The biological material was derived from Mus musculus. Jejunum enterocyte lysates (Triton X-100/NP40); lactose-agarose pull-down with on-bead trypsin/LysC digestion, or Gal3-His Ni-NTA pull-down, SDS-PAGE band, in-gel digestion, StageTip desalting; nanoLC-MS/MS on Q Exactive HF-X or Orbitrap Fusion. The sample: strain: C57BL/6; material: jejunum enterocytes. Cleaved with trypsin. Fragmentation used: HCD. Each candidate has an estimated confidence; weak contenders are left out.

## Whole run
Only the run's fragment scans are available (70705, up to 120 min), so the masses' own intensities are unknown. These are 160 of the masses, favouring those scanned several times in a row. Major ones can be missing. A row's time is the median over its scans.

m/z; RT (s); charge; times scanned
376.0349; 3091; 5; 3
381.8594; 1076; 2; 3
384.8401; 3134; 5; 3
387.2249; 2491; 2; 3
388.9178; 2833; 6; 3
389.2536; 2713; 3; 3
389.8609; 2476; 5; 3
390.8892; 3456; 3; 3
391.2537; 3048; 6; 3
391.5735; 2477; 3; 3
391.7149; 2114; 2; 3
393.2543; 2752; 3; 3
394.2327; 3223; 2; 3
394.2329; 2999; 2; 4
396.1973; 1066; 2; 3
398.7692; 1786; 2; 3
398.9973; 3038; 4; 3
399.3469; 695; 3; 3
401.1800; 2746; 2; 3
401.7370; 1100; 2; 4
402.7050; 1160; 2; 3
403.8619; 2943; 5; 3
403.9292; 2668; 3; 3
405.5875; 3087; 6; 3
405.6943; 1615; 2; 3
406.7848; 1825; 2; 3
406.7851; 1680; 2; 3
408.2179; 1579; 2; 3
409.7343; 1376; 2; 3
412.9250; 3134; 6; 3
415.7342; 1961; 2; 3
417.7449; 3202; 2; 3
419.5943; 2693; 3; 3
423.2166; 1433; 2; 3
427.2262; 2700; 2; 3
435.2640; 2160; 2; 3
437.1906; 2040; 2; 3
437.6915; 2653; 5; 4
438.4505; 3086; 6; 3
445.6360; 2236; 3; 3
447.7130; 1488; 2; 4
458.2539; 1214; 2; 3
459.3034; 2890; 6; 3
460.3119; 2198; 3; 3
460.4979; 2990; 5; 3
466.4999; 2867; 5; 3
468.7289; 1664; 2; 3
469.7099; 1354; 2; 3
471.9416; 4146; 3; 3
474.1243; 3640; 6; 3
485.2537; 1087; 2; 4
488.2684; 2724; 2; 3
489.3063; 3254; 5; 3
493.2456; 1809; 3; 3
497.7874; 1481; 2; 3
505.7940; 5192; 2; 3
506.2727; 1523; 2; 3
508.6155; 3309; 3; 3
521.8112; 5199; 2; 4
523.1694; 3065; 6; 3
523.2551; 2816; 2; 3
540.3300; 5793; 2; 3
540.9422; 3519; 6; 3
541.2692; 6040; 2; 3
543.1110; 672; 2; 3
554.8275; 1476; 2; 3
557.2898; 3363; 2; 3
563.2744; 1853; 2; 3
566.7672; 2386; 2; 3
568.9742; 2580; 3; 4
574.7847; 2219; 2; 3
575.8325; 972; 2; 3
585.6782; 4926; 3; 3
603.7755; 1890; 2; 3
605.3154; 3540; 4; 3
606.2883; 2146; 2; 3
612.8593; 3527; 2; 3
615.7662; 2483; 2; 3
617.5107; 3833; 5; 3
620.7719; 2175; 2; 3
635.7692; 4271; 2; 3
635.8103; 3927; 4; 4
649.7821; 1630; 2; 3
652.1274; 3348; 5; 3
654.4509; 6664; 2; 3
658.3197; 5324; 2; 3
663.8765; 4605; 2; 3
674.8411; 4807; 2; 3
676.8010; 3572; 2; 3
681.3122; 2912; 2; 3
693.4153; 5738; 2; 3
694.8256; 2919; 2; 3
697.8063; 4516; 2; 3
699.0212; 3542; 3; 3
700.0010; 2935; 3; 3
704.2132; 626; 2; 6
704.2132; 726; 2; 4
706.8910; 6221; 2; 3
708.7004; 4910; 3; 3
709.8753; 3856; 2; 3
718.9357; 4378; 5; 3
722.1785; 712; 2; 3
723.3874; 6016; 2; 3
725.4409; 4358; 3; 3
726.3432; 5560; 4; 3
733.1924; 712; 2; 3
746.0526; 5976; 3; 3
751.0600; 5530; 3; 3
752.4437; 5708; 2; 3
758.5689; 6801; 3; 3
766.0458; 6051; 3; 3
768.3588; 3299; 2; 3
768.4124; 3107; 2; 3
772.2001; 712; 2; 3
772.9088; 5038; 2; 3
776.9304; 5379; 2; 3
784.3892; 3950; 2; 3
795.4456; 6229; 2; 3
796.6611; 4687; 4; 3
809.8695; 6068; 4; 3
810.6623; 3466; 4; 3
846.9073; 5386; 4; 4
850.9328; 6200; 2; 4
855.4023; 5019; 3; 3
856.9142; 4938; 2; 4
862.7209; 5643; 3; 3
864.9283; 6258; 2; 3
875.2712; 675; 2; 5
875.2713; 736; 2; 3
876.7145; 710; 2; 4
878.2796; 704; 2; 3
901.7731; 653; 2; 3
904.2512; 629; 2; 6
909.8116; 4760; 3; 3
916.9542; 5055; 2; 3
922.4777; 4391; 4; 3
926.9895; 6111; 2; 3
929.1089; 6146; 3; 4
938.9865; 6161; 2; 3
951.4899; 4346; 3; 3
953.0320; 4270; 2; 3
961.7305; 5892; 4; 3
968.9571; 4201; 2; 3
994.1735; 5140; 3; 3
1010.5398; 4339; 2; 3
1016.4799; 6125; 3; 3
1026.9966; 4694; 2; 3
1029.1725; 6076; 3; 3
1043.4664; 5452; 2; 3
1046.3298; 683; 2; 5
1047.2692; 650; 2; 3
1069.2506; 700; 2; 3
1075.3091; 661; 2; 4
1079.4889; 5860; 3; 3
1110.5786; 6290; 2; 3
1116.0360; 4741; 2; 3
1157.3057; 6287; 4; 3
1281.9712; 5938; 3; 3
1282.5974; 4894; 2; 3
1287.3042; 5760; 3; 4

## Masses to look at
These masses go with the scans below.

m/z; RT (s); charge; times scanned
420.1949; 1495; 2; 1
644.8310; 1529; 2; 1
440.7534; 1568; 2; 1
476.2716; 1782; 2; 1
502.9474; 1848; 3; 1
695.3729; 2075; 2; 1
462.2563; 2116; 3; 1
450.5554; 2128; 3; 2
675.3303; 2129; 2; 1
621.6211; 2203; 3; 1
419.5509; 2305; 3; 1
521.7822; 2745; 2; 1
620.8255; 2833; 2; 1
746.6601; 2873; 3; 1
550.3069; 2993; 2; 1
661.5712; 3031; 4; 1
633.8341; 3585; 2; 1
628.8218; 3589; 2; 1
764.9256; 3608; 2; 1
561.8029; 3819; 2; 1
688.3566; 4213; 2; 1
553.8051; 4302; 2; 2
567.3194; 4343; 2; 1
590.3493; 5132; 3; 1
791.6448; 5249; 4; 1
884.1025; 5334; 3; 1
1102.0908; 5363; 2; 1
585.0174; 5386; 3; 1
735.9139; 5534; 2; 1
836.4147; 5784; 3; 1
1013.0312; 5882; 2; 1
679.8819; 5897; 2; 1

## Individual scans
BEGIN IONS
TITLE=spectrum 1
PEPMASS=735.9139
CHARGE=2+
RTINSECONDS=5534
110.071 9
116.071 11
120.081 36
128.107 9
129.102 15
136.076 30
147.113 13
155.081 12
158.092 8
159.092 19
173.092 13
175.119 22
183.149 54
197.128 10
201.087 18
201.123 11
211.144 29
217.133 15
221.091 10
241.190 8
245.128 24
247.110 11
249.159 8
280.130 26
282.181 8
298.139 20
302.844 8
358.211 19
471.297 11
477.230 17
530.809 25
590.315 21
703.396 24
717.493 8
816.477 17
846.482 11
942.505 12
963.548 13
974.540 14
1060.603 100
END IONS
Call: EAPLPFILLGGSEK [99%]
Fragment matches: 120.08 [imm. F], 129.10 [y1-H2O], 147.11 [y1], 173.09 [a2], 183.15 [int(PL-CO)], 201.09 [b2], 211.14 [int(PL)], 217.13 [int(PF-CO)], 245.13 [int(PF)], 280.13 [b3-H2O], 282.18 [int(APL)], 298.14 [b3], 358.21 [int(LPF)], 471.30 [int(LPFI)], 477.23 [y5], 530.81 [y10^2], 590.32 [y6], 703.40 [y7], 816.48 [y8], 963.55 [y9], 1060.60 [y10]

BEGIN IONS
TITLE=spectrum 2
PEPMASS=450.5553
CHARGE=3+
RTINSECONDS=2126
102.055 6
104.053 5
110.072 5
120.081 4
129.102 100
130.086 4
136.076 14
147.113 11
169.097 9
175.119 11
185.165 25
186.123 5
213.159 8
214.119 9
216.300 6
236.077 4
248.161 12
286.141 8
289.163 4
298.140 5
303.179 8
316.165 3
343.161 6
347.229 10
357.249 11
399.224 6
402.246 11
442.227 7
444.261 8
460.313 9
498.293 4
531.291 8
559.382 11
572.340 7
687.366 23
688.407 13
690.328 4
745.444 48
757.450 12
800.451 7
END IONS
Call: KPAFMDEEVQR [90%]
Fragment matches: 102.06 [imm. E], 104.05 [imm. M], 120.08 [imm. F], 175.12 [y1], 214.12 [b4-NH3^2], 303.18 [y2], 402.25 [y3], 444.26 [b4], 531.29 [y4], 690.33 [b6]
Probably co-isolated: VLDSGAPIK [z=2] - 147.11 [y1], 213.16 [b2], 357.25 [y3], 572.34 [y6], 687.37 [y7], 800.45 [y8]

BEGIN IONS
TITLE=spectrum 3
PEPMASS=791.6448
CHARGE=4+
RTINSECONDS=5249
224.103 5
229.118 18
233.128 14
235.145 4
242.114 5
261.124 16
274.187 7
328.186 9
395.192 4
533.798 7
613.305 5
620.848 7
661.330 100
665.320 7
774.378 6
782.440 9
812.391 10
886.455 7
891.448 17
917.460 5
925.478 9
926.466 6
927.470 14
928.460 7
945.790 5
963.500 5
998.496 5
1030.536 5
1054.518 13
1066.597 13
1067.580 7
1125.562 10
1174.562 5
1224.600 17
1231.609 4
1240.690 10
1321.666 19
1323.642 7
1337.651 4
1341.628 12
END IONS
Call: DIVYPNIEESHWLSSLESTHWLEHIK picked at isotope +1 [60%]; alternatively another sequence or form [40%]
Fragment matches: 229.12 [b2], 328.19 [b3], 891.45 [y22^3], 926.47 [b8-H2O], 927.47 [b8-H2O isotope], 945.79 [y23^3], 1174.56 [y19^2]

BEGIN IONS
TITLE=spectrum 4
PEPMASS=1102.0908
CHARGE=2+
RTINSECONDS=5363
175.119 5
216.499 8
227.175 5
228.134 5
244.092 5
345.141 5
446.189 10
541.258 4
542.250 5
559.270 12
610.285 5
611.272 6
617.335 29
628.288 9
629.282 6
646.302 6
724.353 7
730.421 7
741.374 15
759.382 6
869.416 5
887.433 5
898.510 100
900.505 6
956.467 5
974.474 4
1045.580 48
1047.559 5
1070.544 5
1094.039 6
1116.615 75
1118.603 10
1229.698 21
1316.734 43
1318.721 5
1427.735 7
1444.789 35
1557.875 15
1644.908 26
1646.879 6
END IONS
Call: TTENLSLQSIAFPAIGTGNLR [99%]
Fragment matches: 175.12 [y1], 228.13 [int(NL)], 244.09 [int(EN)], 345.14 [int(TEN)], 446.19 [b4], 541.26 [b5-H2O], 542.25 [b5-NH3], 559.27 [b5], 617.34 [y6], 628.29 [b6-H2O], 629.28 [b6-NH3], 646.30 [b6], 730.42 [y7], 741.37 [b7-H2O], 759.38 [b7], 898.51 [y9], 956.47 [b9-H2O], 974.47 [b9], 1045.58 [y10], 1070.54 [b10-NH3], 1116.62 [y11], 1229.70 [y12], 1316.73 [y13], 1444.79 [y14], 1557.88 [y15], 1644.91 [y16]

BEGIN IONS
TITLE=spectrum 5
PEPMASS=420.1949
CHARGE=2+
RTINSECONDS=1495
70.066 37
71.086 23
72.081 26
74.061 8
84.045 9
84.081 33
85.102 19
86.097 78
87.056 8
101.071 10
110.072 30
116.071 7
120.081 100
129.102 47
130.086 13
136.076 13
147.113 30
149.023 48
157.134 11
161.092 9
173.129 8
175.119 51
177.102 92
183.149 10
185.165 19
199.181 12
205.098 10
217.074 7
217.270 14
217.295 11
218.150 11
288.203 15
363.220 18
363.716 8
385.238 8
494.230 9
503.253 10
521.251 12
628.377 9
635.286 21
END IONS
Call: GFNSQMR [85%]; alternatively another sequence or form [15%]
Fragment matches: 84.05 [imm. Q-NH3], 87.06 [imm. N], 101.07 [imm. Q], 120.08 [imm. F], 175.12 [y1], 177.10 [a2], 205.10 [b2], 521.25 [y4], 635.29 [y5]

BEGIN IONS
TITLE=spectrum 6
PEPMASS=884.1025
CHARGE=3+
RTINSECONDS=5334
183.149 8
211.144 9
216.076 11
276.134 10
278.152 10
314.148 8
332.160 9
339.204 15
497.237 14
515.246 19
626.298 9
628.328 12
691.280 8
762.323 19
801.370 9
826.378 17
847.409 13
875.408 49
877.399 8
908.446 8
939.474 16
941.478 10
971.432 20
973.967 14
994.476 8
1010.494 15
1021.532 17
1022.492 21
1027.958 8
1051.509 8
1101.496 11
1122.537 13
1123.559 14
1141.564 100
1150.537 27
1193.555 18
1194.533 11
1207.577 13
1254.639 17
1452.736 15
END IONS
Call: YTPLQTPYSFPTMLALAEEGQHR [90%]
Fragment matches: 497.24 [y9-NH3^2], 626.30 [y5], 826.38 [y7], 939.47 [y8], 973.97 [y17^2], 1010.49 [y9], 1051.51 [b9], 1254.64 [y11], 1452.74 [y13]

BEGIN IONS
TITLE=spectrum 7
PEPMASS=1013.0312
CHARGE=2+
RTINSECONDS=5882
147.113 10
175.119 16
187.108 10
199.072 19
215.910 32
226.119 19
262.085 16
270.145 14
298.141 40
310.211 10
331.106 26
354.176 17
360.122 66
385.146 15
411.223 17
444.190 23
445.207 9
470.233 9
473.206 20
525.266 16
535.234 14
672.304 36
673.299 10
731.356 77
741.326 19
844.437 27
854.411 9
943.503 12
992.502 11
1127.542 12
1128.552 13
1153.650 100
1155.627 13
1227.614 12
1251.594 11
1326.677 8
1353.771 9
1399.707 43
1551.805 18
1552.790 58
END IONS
Call: [Delta:H(2)C(2)]-DGVINM[Oxidation]SIPIVLPVSADDK [90%]
Fragment matches: 147.11 [y1], 187.11 [int(VS)], 199.07 [b2], 262.09 [int(NM[Oxidation])], 270.15 [a3], 298.14 [b3], 310.21 [int(PIV)], 411.22 [b4], 525.27 [b5], 535.23 [y5], 672.30 [b6], 731.36 [y7], 741.33 [b7-H2O], 844.44 [y8], 854.41 [b8-H2O], 943.50 [y9], 1153.65 [y11], 1353.77 [y13]

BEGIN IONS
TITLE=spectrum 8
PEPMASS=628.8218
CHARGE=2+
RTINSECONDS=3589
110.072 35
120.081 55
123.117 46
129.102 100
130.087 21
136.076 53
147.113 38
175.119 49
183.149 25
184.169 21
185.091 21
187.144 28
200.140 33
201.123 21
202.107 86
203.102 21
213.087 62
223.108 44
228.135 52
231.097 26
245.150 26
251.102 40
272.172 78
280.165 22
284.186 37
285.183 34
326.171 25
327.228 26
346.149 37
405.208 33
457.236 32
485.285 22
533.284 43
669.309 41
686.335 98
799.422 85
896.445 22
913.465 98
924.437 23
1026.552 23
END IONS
Call: ETLNLH[Oxidation]FNPR [90%]
Fragment matches: 110.07 [imm. H], 120.08 [imm. F], 175.12 [y1], 200.14 [int(LN-CO)], 203.10 [a2], 213.09 [b2-H2O], 228.14 [int(LN)], 231.10 [b2], 272.17 [y2], 326.17 [b3-H2O], 457.24 [y7^2], 533.28 [y4], 669.31 [y5-NH3], 686.34 [y5], 799.42 [y6], 896.45 [y7-NH3], 913.47 [y7], 1026.55 [y8]

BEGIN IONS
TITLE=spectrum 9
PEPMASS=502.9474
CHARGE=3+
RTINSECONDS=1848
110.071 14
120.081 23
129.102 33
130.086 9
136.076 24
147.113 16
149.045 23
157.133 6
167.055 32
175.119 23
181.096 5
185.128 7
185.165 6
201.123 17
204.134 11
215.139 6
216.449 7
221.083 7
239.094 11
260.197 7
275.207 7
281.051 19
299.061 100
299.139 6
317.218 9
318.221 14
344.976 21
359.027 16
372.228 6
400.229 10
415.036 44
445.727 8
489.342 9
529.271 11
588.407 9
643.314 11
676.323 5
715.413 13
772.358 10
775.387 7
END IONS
Call: RTAAENEFVTLKK [99%]
Fragment matches: 120.08 [imm. F], 129.10 [y1-H2O], 130.09 [y1-NH3], 147.11 [y1], 275.21 [y2], 400.23 [b4], 489.34 [y4], 529.27 [b5], 588.41 [y5], 643.31 [b6], 772.36 [b7]

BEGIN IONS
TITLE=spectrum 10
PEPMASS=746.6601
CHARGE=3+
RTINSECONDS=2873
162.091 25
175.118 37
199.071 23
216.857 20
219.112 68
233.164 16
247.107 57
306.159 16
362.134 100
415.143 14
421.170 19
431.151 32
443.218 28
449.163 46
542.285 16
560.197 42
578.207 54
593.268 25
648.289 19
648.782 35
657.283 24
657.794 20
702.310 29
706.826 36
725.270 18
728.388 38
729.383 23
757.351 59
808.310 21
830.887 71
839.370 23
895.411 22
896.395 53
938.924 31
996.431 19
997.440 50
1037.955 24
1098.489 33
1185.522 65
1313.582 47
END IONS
Call: [Delta:H(2)C(2)]-YGDSEFTVQSTTGHC[Carbamidomethyl]VHMR [90%]
Fragment matches: 162.09 [a1], 175.12 [y1], 219.11 [a2], 247.11 [b2], 306.16 [y2], 362.13 [b3], 421.17 [a4], 431.15 [b4-H2O], 443.22 [y3], 449.16 [b4], 542.29 [y4], 560.20 [b5-H2O], 578.21 [b5], 593.27 [y10^2], 648.29 [y11-H2O^2], 648.78 [y11-NH3^2], 702.31 [y5], 706.83 [y12^2], 725.27 [b6], 757.35 [y13^2], 808.31 [b7-H2O], 830.89 [y14^2], 839.37 [y6], 895.41 [y15^2], 896.40 [y7], 938.92 [y16^2], 996.43 [y17^2], 997.44 [y8], 1098.49 [y9], 1185.52 [y10], 1313.58 [y11]

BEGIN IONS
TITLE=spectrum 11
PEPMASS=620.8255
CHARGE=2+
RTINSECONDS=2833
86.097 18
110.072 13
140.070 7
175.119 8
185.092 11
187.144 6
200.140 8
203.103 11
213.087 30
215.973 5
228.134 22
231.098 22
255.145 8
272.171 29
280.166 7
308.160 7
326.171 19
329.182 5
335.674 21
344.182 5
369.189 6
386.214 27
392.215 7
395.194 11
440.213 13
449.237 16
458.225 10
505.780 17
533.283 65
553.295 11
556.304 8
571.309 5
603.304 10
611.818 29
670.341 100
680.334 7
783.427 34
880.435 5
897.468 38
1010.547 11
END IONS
Relative to scan 8, this peptide measures about 15.99 Da lighter. Shared peaks include scan 8's b2, y1, y2 and y4. Shifted by that mass, divided by the ion's charge: that scan's y5 to 670.34, y6 to 783.43, y7 to 897.47, y7^2 to 449.24, y8 to 1010.55.
Call: ETLNLHFNPR [99%]
Fragment matches: 86.10 [imm. L/I], 110.07 [imm. H], 175.12 [y1], 200.14 [int(LN-CO)], 203.10 [a2], 213.09 [b2-H2O], 228.13 [int(LN)], 231.10 [b2], 255.15 [y2-NH3], 272.17 [y2], 326.17 [b3-H2O], 329.18 [int(TLN)], 335.67 [y5^2], 344.18 [b3], 369.19 [y3-NH3], 386.21 [y3], 392.22 [y6^2], 440.21 [b4-H2O], 449.24 [y7^2], 458.23 [b4], 505.78 [y8^2], 533.28 [y4], 553.30 [b5-H2O], 556.30 [y9^2], 571.31 [b5], 611.82 [precursor-H2O^2], 670.34 [y5], 783.43 [y6], 880.44 [y7-NH3], 897.47 [y7], 1010.55 [y8]

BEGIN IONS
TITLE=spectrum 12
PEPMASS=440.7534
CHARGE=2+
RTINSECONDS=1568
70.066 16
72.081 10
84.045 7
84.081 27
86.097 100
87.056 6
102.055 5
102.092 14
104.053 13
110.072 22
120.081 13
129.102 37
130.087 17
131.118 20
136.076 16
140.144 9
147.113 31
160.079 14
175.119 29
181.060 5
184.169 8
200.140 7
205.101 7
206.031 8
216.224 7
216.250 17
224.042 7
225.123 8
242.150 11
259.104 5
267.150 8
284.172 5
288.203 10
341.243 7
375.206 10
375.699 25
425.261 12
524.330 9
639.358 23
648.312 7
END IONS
Call: IQDVHLR [99%]
Fragment matches: 72.08 [imm. V], 84.05 [imm. Q-NH3], 86.10 [imm. L/I], 110.07 [imm. H], 175.12 [y1], 225.12 [b2-NH3], 242.15 [b2], 288.20 [y2], 375.21 [y6-H2O^2], 375.70 [y6-NH3^2], 425.26 [y3], 524.33 [y4], 639.36 [y5]

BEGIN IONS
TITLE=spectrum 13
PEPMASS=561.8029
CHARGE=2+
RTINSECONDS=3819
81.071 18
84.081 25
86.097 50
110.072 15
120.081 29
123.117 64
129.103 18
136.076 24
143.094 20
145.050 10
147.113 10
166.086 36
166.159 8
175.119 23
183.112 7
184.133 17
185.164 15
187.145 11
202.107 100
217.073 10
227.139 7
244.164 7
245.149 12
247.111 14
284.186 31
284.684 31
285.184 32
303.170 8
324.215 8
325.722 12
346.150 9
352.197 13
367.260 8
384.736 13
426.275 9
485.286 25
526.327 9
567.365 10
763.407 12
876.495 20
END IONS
Call: VM[Oxidation]LAEQLFR [90%]
Fragment matches: 86.10 [imm. L/I], 120.08 [imm. F], 175.12 [y1], 183.11 [b2-CH4SO], 247.11 [b2], 763.41 [y6], 876.50 [y7]

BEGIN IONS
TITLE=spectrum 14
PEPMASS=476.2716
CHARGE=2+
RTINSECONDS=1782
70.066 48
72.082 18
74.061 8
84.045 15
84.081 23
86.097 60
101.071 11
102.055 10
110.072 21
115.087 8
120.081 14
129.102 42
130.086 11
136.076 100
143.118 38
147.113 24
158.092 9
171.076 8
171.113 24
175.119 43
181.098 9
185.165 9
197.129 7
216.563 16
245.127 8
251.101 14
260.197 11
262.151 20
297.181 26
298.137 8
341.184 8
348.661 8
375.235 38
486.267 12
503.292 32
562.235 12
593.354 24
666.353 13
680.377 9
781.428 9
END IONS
Call: GLTSPLAHR [98%]
Fragment matches: 70.07 [imm. P], 74.06 [imm. T], 86.10 [imm. L/I], 110.07 [imm. H], 143.12 [a2], 158.09 [y1-NH3], 171.11 [b2], 175.12 [y1], 297.18 [y5^2], 341.18 [b4-H2O], 593.35 [y5], 680.38 [y6], 781.43 [y7]

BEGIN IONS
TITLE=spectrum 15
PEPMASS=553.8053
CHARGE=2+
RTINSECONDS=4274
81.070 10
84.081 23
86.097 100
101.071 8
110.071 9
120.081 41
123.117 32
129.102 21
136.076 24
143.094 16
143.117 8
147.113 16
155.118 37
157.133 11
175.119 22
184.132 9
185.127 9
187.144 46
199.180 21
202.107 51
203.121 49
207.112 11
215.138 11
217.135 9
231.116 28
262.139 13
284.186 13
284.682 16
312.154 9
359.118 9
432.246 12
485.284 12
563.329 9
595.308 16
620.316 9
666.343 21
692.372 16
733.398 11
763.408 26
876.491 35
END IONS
Relative to scan 13, the neutral mass is about 16.00 Da lighter. Recurring here: scan 13's y1, y6 and y7. Shifted by that mass: that scan's b2 to 231.12.
Call: VMLAEQLFR [99%]
Fragment matches: 86.10 [imm. L/I], 101.07 [imm. Q], 120.08 [imm. F], 175.12 [y1], 203.12 [a2], 231.12 [b2], 563.33 [y4], 692.37 [y5], 763.41 [y6], 876.49 [y7]

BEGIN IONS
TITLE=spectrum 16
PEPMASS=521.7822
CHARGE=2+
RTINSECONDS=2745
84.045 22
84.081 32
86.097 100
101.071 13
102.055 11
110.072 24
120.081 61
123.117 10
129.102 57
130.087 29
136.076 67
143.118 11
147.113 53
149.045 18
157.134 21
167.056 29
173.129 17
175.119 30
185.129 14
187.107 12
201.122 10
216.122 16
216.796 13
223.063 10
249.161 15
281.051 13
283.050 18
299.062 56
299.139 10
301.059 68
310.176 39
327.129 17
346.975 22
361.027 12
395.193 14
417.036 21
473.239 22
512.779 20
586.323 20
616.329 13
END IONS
Call: QNTLLYYK [98%]
Fragment matches: 84.05 [imm. Q-NH3], 84.08 [imm. K-NH3], 86.10 [imm. L/I], 101.07 [a1], 129.10 [y1-H2O], 130.09 [y1-NH3], 136.08 [imm. Y], 147.11 [y1], 310.18 [y2], 327.13 [b3-NH3], 473.24 [y3], 512.78 [precursor-H2O^2], 586.32 [y4]

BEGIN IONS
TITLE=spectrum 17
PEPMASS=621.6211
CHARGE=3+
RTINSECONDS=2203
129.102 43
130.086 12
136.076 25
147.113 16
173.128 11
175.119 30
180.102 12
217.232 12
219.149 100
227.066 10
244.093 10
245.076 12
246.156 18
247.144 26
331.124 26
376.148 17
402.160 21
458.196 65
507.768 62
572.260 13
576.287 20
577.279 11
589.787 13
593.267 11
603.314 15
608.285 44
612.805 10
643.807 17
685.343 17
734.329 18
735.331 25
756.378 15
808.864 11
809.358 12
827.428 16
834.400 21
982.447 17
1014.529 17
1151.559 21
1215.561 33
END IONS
Call: FVSDQAPSGM[Oxidation]AALC[Carbamidomethyl]QHK [99%]
Fragment matches: 129.10 [y1-H2O], 130.09 [y1-NH3], 147.11 [y1], 219.15 [a2], 247.14 [b2], 331.12 [int(SDQ)], 402.16 [int(SDQA)], 572.26 [y4], 576.29 [y11-CH4SO^2], 608.29 [y11^2], 643.81 [y12^2], 685.34 [y5], 756.38 [y6], 808.86 [y15^2], 809.36 [y15^2 isotope], 827.43 [y7], 1151.56 [y11-CH4SO], 1215.56 [y11]

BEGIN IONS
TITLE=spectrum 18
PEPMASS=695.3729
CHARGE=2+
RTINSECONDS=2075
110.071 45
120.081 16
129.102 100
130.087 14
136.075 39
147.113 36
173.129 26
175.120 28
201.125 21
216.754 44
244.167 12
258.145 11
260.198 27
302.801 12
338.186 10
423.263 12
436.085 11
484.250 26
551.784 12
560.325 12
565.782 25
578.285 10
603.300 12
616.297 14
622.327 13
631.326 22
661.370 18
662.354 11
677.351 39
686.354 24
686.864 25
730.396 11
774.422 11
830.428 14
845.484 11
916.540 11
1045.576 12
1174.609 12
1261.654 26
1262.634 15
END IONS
Call: KSEEAAITHYLK [99%]
Fragment matches: 110.07 [imm. H], 129.10 [y1-H2O], 130.09 [y1-NH3], 136.08 [imm. Y], 147.11 [y1], 260.20 [y2], 423.26 [y3], 484.25 [b9^2], 560.33 [y4], 565.78 [b10^2], 616.30 [b6], 622.33 [b11^2], 631.33 [y11^2], 661.37 [y5], 686.86 [precursor-NH3^2], 830.43 [b8], 845.48 [y7], 916.54 [y8], 1045.58 [y9], 1174.61 [y10], 1261.65 [y11]

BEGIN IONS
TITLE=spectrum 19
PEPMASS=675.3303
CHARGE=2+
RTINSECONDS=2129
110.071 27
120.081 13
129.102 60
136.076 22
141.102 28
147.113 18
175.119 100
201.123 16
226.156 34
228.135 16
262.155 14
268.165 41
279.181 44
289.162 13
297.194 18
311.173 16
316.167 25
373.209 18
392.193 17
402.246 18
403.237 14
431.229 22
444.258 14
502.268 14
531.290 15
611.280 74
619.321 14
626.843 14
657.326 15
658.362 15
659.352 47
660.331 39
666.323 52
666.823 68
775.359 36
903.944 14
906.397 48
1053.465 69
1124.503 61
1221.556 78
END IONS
Same neutral mass as scan 2, in a different charge state and at about the same time. The peaks in common include that scan's b4, y1, y3 and y4.
Call: KPAFMDEEVQR [99%]
Fragment matches: 120.08 [imm. F], 175.12 [y1], 226.16 [b2], 228.14 [int(VQ)], 279.18 [b3-H2O], 297.19 [b3], 316.17 [int(PAF)], 402.25 [y3], 444.26 [b4], 531.29 [y4], 611.28 [y10^2], 660.33 [y5], 666.32 [precursor-H2O^2], 666.82 [precursor-H2O^2 isotope], 775.36 [y6], 906.40 [y7], 1053.47 [y8], 1124.50 [y9], 1221.56 [y10]

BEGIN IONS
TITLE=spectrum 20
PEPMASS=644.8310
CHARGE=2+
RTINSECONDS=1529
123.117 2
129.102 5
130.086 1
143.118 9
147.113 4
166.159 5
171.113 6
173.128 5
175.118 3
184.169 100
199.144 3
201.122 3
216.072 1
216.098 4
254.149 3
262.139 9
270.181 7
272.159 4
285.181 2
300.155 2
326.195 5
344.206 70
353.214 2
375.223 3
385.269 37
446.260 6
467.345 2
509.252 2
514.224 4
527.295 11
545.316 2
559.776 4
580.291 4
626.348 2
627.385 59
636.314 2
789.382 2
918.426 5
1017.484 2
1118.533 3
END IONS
Call: AVTVEFKHDDK [90%]
Fragment matches: 129.10 [y1-H2O], 130.09 [y1-NH3], 143.12 [a2], 147.11 [y1], 171.11 [b2], 254.15 [b3-H2O], 262.14 [y2], 272.16 [b3], 353.21 [b4-H2O], 509.25 [y8^2], 514.22 [y4], 559.78 [y9^2], 636.31 [precursor-NH3^2], 789.38 [y6], 918.43 [y7], 1118.53 [y9]

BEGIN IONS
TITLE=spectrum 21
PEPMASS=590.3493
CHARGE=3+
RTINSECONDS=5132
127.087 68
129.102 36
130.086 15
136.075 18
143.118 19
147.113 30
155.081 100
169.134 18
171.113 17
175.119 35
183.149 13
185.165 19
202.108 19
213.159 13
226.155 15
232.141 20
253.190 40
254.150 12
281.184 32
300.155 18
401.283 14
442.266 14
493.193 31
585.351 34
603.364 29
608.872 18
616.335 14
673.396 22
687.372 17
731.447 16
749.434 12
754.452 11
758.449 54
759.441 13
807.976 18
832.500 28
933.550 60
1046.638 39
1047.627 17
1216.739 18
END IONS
Call: GPVGLEGLLTTKW[Oxidation]LLR [90%]
Fragment matches: 127.09 [a2], 143.12 [int(GL-CO)], 155.08 [b2], 171.11 [int(GL)], 175.12 [y1], 226.16 [a3], 254.15 [b3], 300.16 [int(GLE)], 401.28 [y3], 585.35 [y4-H2O], 603.36 [y4], 608.87 [y10^2], 673.40 [y11^2], 731.45 [y5], 749.43 [y13-H2O^2], 758.45 [y13^2], 807.98 [y14^2], 832.50 [y6], 933.55 [y7], 1046.64 [y8], 1216.74 [y10]

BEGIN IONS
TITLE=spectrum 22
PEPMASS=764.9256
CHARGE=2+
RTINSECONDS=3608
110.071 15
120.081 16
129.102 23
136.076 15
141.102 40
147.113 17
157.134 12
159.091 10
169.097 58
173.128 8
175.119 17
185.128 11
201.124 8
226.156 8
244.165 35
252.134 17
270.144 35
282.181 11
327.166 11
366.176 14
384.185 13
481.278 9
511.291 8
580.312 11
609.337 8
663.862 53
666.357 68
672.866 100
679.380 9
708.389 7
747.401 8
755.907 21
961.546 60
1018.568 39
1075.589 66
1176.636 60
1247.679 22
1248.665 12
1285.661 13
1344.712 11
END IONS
Call: unknown

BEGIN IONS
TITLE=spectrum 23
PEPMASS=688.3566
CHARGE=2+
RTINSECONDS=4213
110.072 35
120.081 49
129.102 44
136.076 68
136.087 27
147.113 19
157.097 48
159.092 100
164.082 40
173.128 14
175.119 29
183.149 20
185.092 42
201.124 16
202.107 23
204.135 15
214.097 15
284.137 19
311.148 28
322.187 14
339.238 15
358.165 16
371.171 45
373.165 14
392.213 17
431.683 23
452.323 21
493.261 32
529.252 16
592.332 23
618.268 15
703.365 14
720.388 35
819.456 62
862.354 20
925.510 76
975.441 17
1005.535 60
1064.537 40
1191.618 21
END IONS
Call: SPWWVQVTSTGK [99%]
Fragment matches: 129.10 [y1-H2O], 147.11 [y1], 157.10 [a2], 159.09 [imm. W], 173.13 [int(VT-CO)], 185.09 [b2], 201.12 [int(VT)], 204.14 [y2], 284.14 [int(PW)], 371.17 [b3], 373.17 [int(WW)], 392.21 [y4], 493.26 [y5], 592.33 [y6], 703.37 [y7-NH3], 720.39 [y7], 819.46 [y8], 1005.54 [y9], 1191.62 [y10]

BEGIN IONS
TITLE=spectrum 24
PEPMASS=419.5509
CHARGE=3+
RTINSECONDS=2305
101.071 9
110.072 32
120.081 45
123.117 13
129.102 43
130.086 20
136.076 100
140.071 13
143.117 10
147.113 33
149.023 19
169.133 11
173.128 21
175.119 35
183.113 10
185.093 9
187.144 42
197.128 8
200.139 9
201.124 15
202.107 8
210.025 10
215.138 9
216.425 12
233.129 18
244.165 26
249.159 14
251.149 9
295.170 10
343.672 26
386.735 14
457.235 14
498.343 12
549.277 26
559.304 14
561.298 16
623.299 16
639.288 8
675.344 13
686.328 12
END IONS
Call: unknown

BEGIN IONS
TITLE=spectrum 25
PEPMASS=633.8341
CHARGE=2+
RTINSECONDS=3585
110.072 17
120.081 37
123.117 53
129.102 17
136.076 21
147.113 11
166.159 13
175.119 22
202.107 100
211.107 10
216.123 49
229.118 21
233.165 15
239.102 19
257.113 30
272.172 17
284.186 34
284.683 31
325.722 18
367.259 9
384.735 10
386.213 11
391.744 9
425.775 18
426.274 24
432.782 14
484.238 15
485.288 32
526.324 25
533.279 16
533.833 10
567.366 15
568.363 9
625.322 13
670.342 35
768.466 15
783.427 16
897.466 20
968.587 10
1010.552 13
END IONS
Compared with scan 11, the neutral mass is about 26.02 Da heavier. The peaks in common include scan 11's y1, y2, y3, y4, y5, y6, y7 and y8. Moved by the same mass: scan 11's b2 to 257.11, b4 to 484.24.
Call: [Delta:H(2)C(2)]-ETLNLHFNPR [85%]; alternatively another sequence or form [15%]
Fragment matches: 110.07 [imm. H], 120.08 [imm. F], 175.12 [y1], 229.12 [a2], 239.10 [b2-H2O], 257.11 [b2], 272.17 [y2], 386.21 [y3], 484.24 [b4], 533.28 [y4], 625.32 [precursor-NH3^2], 670.34 [y5], 783.43 [y6], 897.47 [y7], 1010.55 [y8]

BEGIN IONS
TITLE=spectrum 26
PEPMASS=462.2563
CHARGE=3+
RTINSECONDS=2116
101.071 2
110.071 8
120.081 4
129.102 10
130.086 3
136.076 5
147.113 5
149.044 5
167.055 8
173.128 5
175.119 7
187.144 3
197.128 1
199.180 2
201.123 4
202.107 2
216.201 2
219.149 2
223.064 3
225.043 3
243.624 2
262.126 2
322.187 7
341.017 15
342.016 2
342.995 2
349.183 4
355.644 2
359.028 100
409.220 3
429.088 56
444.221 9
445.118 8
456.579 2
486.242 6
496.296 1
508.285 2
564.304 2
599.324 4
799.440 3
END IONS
Call: KESLQSLLHSSR [90%]
Fragment matches: 101.07 [imm. Q], 110.07 [imm. H], 175.12 [y1], 243.62 [y4^2], 349.18 [y3], 456.58 [precursor-NH3^3], 486.24 [y4], 599.32 [y5], 799.44 [y7]

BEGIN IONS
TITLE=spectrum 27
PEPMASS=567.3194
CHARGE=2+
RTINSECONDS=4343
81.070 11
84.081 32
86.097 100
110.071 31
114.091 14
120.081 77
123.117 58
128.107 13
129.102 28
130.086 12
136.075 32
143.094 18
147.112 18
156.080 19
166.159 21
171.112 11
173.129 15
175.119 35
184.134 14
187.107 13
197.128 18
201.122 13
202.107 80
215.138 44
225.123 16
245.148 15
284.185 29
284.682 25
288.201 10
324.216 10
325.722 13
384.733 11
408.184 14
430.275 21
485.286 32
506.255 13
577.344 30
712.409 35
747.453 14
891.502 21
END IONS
Call: ELGSGLFGVVR [99%]
Fragment matches: 86.10 [imm. L/I], 120.08 [imm. F], 175.12 [y1], 215.14 [a2], 225.12 [b2-H2O], 430.28 [y4], 577.34 [y5], 747.45 [y7], 891.50 [y9]

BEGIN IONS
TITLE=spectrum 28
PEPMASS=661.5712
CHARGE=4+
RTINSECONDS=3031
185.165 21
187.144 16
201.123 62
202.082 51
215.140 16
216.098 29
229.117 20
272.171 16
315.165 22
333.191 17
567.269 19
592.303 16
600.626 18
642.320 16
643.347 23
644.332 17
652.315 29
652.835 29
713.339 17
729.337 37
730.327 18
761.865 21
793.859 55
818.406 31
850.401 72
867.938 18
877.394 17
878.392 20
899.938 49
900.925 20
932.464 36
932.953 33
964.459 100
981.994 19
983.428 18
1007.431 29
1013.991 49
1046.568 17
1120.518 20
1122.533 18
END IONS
Call: SISNSQVEVLENC[Carbamidomethyl]GHSVVM[Oxidation]ERPR [90%]
Fragment matches: 201.12 [b2], 202.08 [int(SN)], 216.10 [int(SQ)], 229.12 [int(VE)], 272.17 [y2], 315.17 [int(ISN)], 567.27 [y14^3], 592.30 [y10^2], 729.34 [y12^2], 761.87 [y13-CH4SO^2], 793.86 [y13^2], 818.41 [y14-CH4SO^2], 850.40 [y14^2], 867.94 [y15-CH4SO^2], 899.94 [y15^2], 964.46 [y16^2], 981.99 [y17-CH4SO^2], 1013.99 [y17^2]

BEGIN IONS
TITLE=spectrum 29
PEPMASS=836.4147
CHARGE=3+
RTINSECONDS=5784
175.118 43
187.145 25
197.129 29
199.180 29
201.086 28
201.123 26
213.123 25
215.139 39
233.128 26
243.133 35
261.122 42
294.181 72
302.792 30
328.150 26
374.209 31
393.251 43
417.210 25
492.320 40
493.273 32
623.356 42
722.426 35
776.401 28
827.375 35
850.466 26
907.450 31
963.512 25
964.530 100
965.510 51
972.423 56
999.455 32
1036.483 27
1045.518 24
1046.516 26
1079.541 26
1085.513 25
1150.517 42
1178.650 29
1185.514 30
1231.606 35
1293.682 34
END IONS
Call: SSKNPEEAELEDTLNQVMVVFK [99%]
Fragment matches: 197.13 [y3^2], 294.18 [y2], 393.25 [y3], 417.21 [b4], 492.32 [y4], 623.36 [y5], 722.43 [y6], 964.53 [y8], 972.42 [b9], 999.46 [b18-H2O^2], 1085.51 [b10], 1178.65 [y10], 1293.68 [y11]

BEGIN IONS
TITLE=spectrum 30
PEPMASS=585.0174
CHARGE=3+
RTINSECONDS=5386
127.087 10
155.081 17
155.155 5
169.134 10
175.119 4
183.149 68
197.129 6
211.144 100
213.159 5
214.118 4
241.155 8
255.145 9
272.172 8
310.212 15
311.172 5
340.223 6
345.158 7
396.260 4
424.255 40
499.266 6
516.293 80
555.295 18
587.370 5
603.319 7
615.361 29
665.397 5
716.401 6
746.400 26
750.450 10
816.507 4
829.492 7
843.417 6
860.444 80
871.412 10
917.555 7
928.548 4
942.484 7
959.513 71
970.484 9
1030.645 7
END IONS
Relative to scan 21, the neutral mass is about 16.00 Da lighter. Shared peaks include scan 21's b2 and y1. Shifted by that mass, divided by the ion's charge: scan 21's y4 to 587.37, y6 to 816.51, y7 to 917.56, y8 to 1030.65, y11^2 to 665.40.
Call: GPVGLEGLLTTKWLLR [99%]
Fragment matches: 127.09 [a2], 155.08 [b2], 175.12 [y1], 311.17 [b4], 396.26 [a5], 424.26 [b5], 587.37 [y4], 665.40 [y11^2], 750.45 [y13^2], 816.51 [y6], 917.56 [y7], 1030.65 [y8]

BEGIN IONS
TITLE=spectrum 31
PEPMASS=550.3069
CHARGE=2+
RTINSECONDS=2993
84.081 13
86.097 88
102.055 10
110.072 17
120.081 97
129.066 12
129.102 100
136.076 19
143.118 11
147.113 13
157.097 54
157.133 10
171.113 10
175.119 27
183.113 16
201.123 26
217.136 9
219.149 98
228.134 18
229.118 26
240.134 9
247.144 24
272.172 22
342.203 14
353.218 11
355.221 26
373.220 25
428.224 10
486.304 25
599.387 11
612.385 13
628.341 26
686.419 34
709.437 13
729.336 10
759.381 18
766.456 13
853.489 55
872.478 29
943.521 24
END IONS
Call: GVAGESLLTPR [99%]
Fragment matches: 86.10 [imm. L/I], 102.06 [imm. E], 129.07 [int(AG)], 129.10 [a2], 143.12 [int(VA-CO)], 157.10 [b2], 171.11 [int(VA)], 175.12 [y1], 183.11 [int(SL-H2O)], 201.12 [int(SL)], 228.13 [b3], 272.17 [y2], 373.22 [y3], 486.30 [y4], 599.39 [y5], 686.42 [y6], 872.48 [y8], 943.52 [y9]
Probably co-isolated: IDLMSISGHK [z=2] - 147.11 [y1], 229.12 [b2], 342.20 [b3], 428.22 [y4], 628.34 [y6], 759.38 [y7]

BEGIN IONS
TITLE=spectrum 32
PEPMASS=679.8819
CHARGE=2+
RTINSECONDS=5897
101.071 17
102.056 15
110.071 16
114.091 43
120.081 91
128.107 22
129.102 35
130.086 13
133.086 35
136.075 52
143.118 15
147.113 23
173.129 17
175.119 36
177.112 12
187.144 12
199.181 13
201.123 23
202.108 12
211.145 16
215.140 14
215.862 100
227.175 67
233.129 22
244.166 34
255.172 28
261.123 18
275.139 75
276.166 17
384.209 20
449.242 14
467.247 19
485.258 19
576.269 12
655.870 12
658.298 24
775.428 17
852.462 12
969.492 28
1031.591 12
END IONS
Call: [Acetyl]-VLETVGVFEVPK [90%]
Fragment matches: 102.06 [imm. E], 114.09 [a1], 120.08 [imm. F], 129.10 [y1-H2O], 130.09 [y1-NH3], 147.11 [y1], 227.18 [a2], 244.17 [y2], 255.17 [b2], 384.21 [b3], 467.25 [b4-H2O], 485.26 [b4], 775.43 [y7]

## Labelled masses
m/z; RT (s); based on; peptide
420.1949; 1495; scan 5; GFNSQMR
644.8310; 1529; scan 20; AVTVEFKHDDK
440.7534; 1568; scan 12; IQDVHLR
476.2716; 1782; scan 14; GLTSPLAHR
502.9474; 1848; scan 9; RTAAENEFVTLKK
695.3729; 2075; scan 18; KSEEAAITHYLK
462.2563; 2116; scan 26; KESLQSLLHSSR
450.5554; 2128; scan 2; KPAFMDEEVQR
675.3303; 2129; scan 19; KPAFMDEEVQR
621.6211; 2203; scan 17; FVSDQAPSGM[Oxidation]AALC[Carbamidomethyl]QHK
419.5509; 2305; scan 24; unknown
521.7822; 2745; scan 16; QNTLLYYK
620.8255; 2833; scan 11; ETLNLHFNPR
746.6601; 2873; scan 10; [Delta:H(2)C(2)]-YGDSEFTVQSTTGHC[Carbamidomethyl]VHMR
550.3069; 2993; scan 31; GVAGESLLTPR
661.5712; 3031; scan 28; SISNSQVEVLENC[Carbamidomethyl]GHSVVM[Oxidation]ERPR
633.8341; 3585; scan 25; [Delta:H(2)C(2)]-ETLNLHFNPR
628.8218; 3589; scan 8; ETLNLH[Oxidation]FNPR
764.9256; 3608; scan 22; unknown
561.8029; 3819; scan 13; VM[Oxidation]LAEQLFR
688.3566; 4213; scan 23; SPWWVQVTSTGK
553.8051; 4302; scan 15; VMLAEQLFR
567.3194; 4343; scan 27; ELGSGLFGVVR
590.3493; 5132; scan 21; GPVGLEGLLTTKW[Oxidation]LLR
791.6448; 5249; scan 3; DIVYPNIEESHWLSSLESTHWLEHIK picked at isotope +1 (uncertain)
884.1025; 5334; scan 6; YTPLQTPYSFPTMLALAEEGQHR
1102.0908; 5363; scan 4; TTENLSLQSIAFPAIGTGNLR
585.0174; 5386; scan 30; GPVGLEGLLTTKWLLR
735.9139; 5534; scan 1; EAPLPFILLGGSEK
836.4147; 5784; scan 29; SSKNPEEAELEDTLNQVMVVFK
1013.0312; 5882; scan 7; [Delta:H(2)C(2)]-DGVINM[Oxidation]SIPIVLPVSADDK
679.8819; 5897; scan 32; [Acetyl]-VLETVGVFEVPK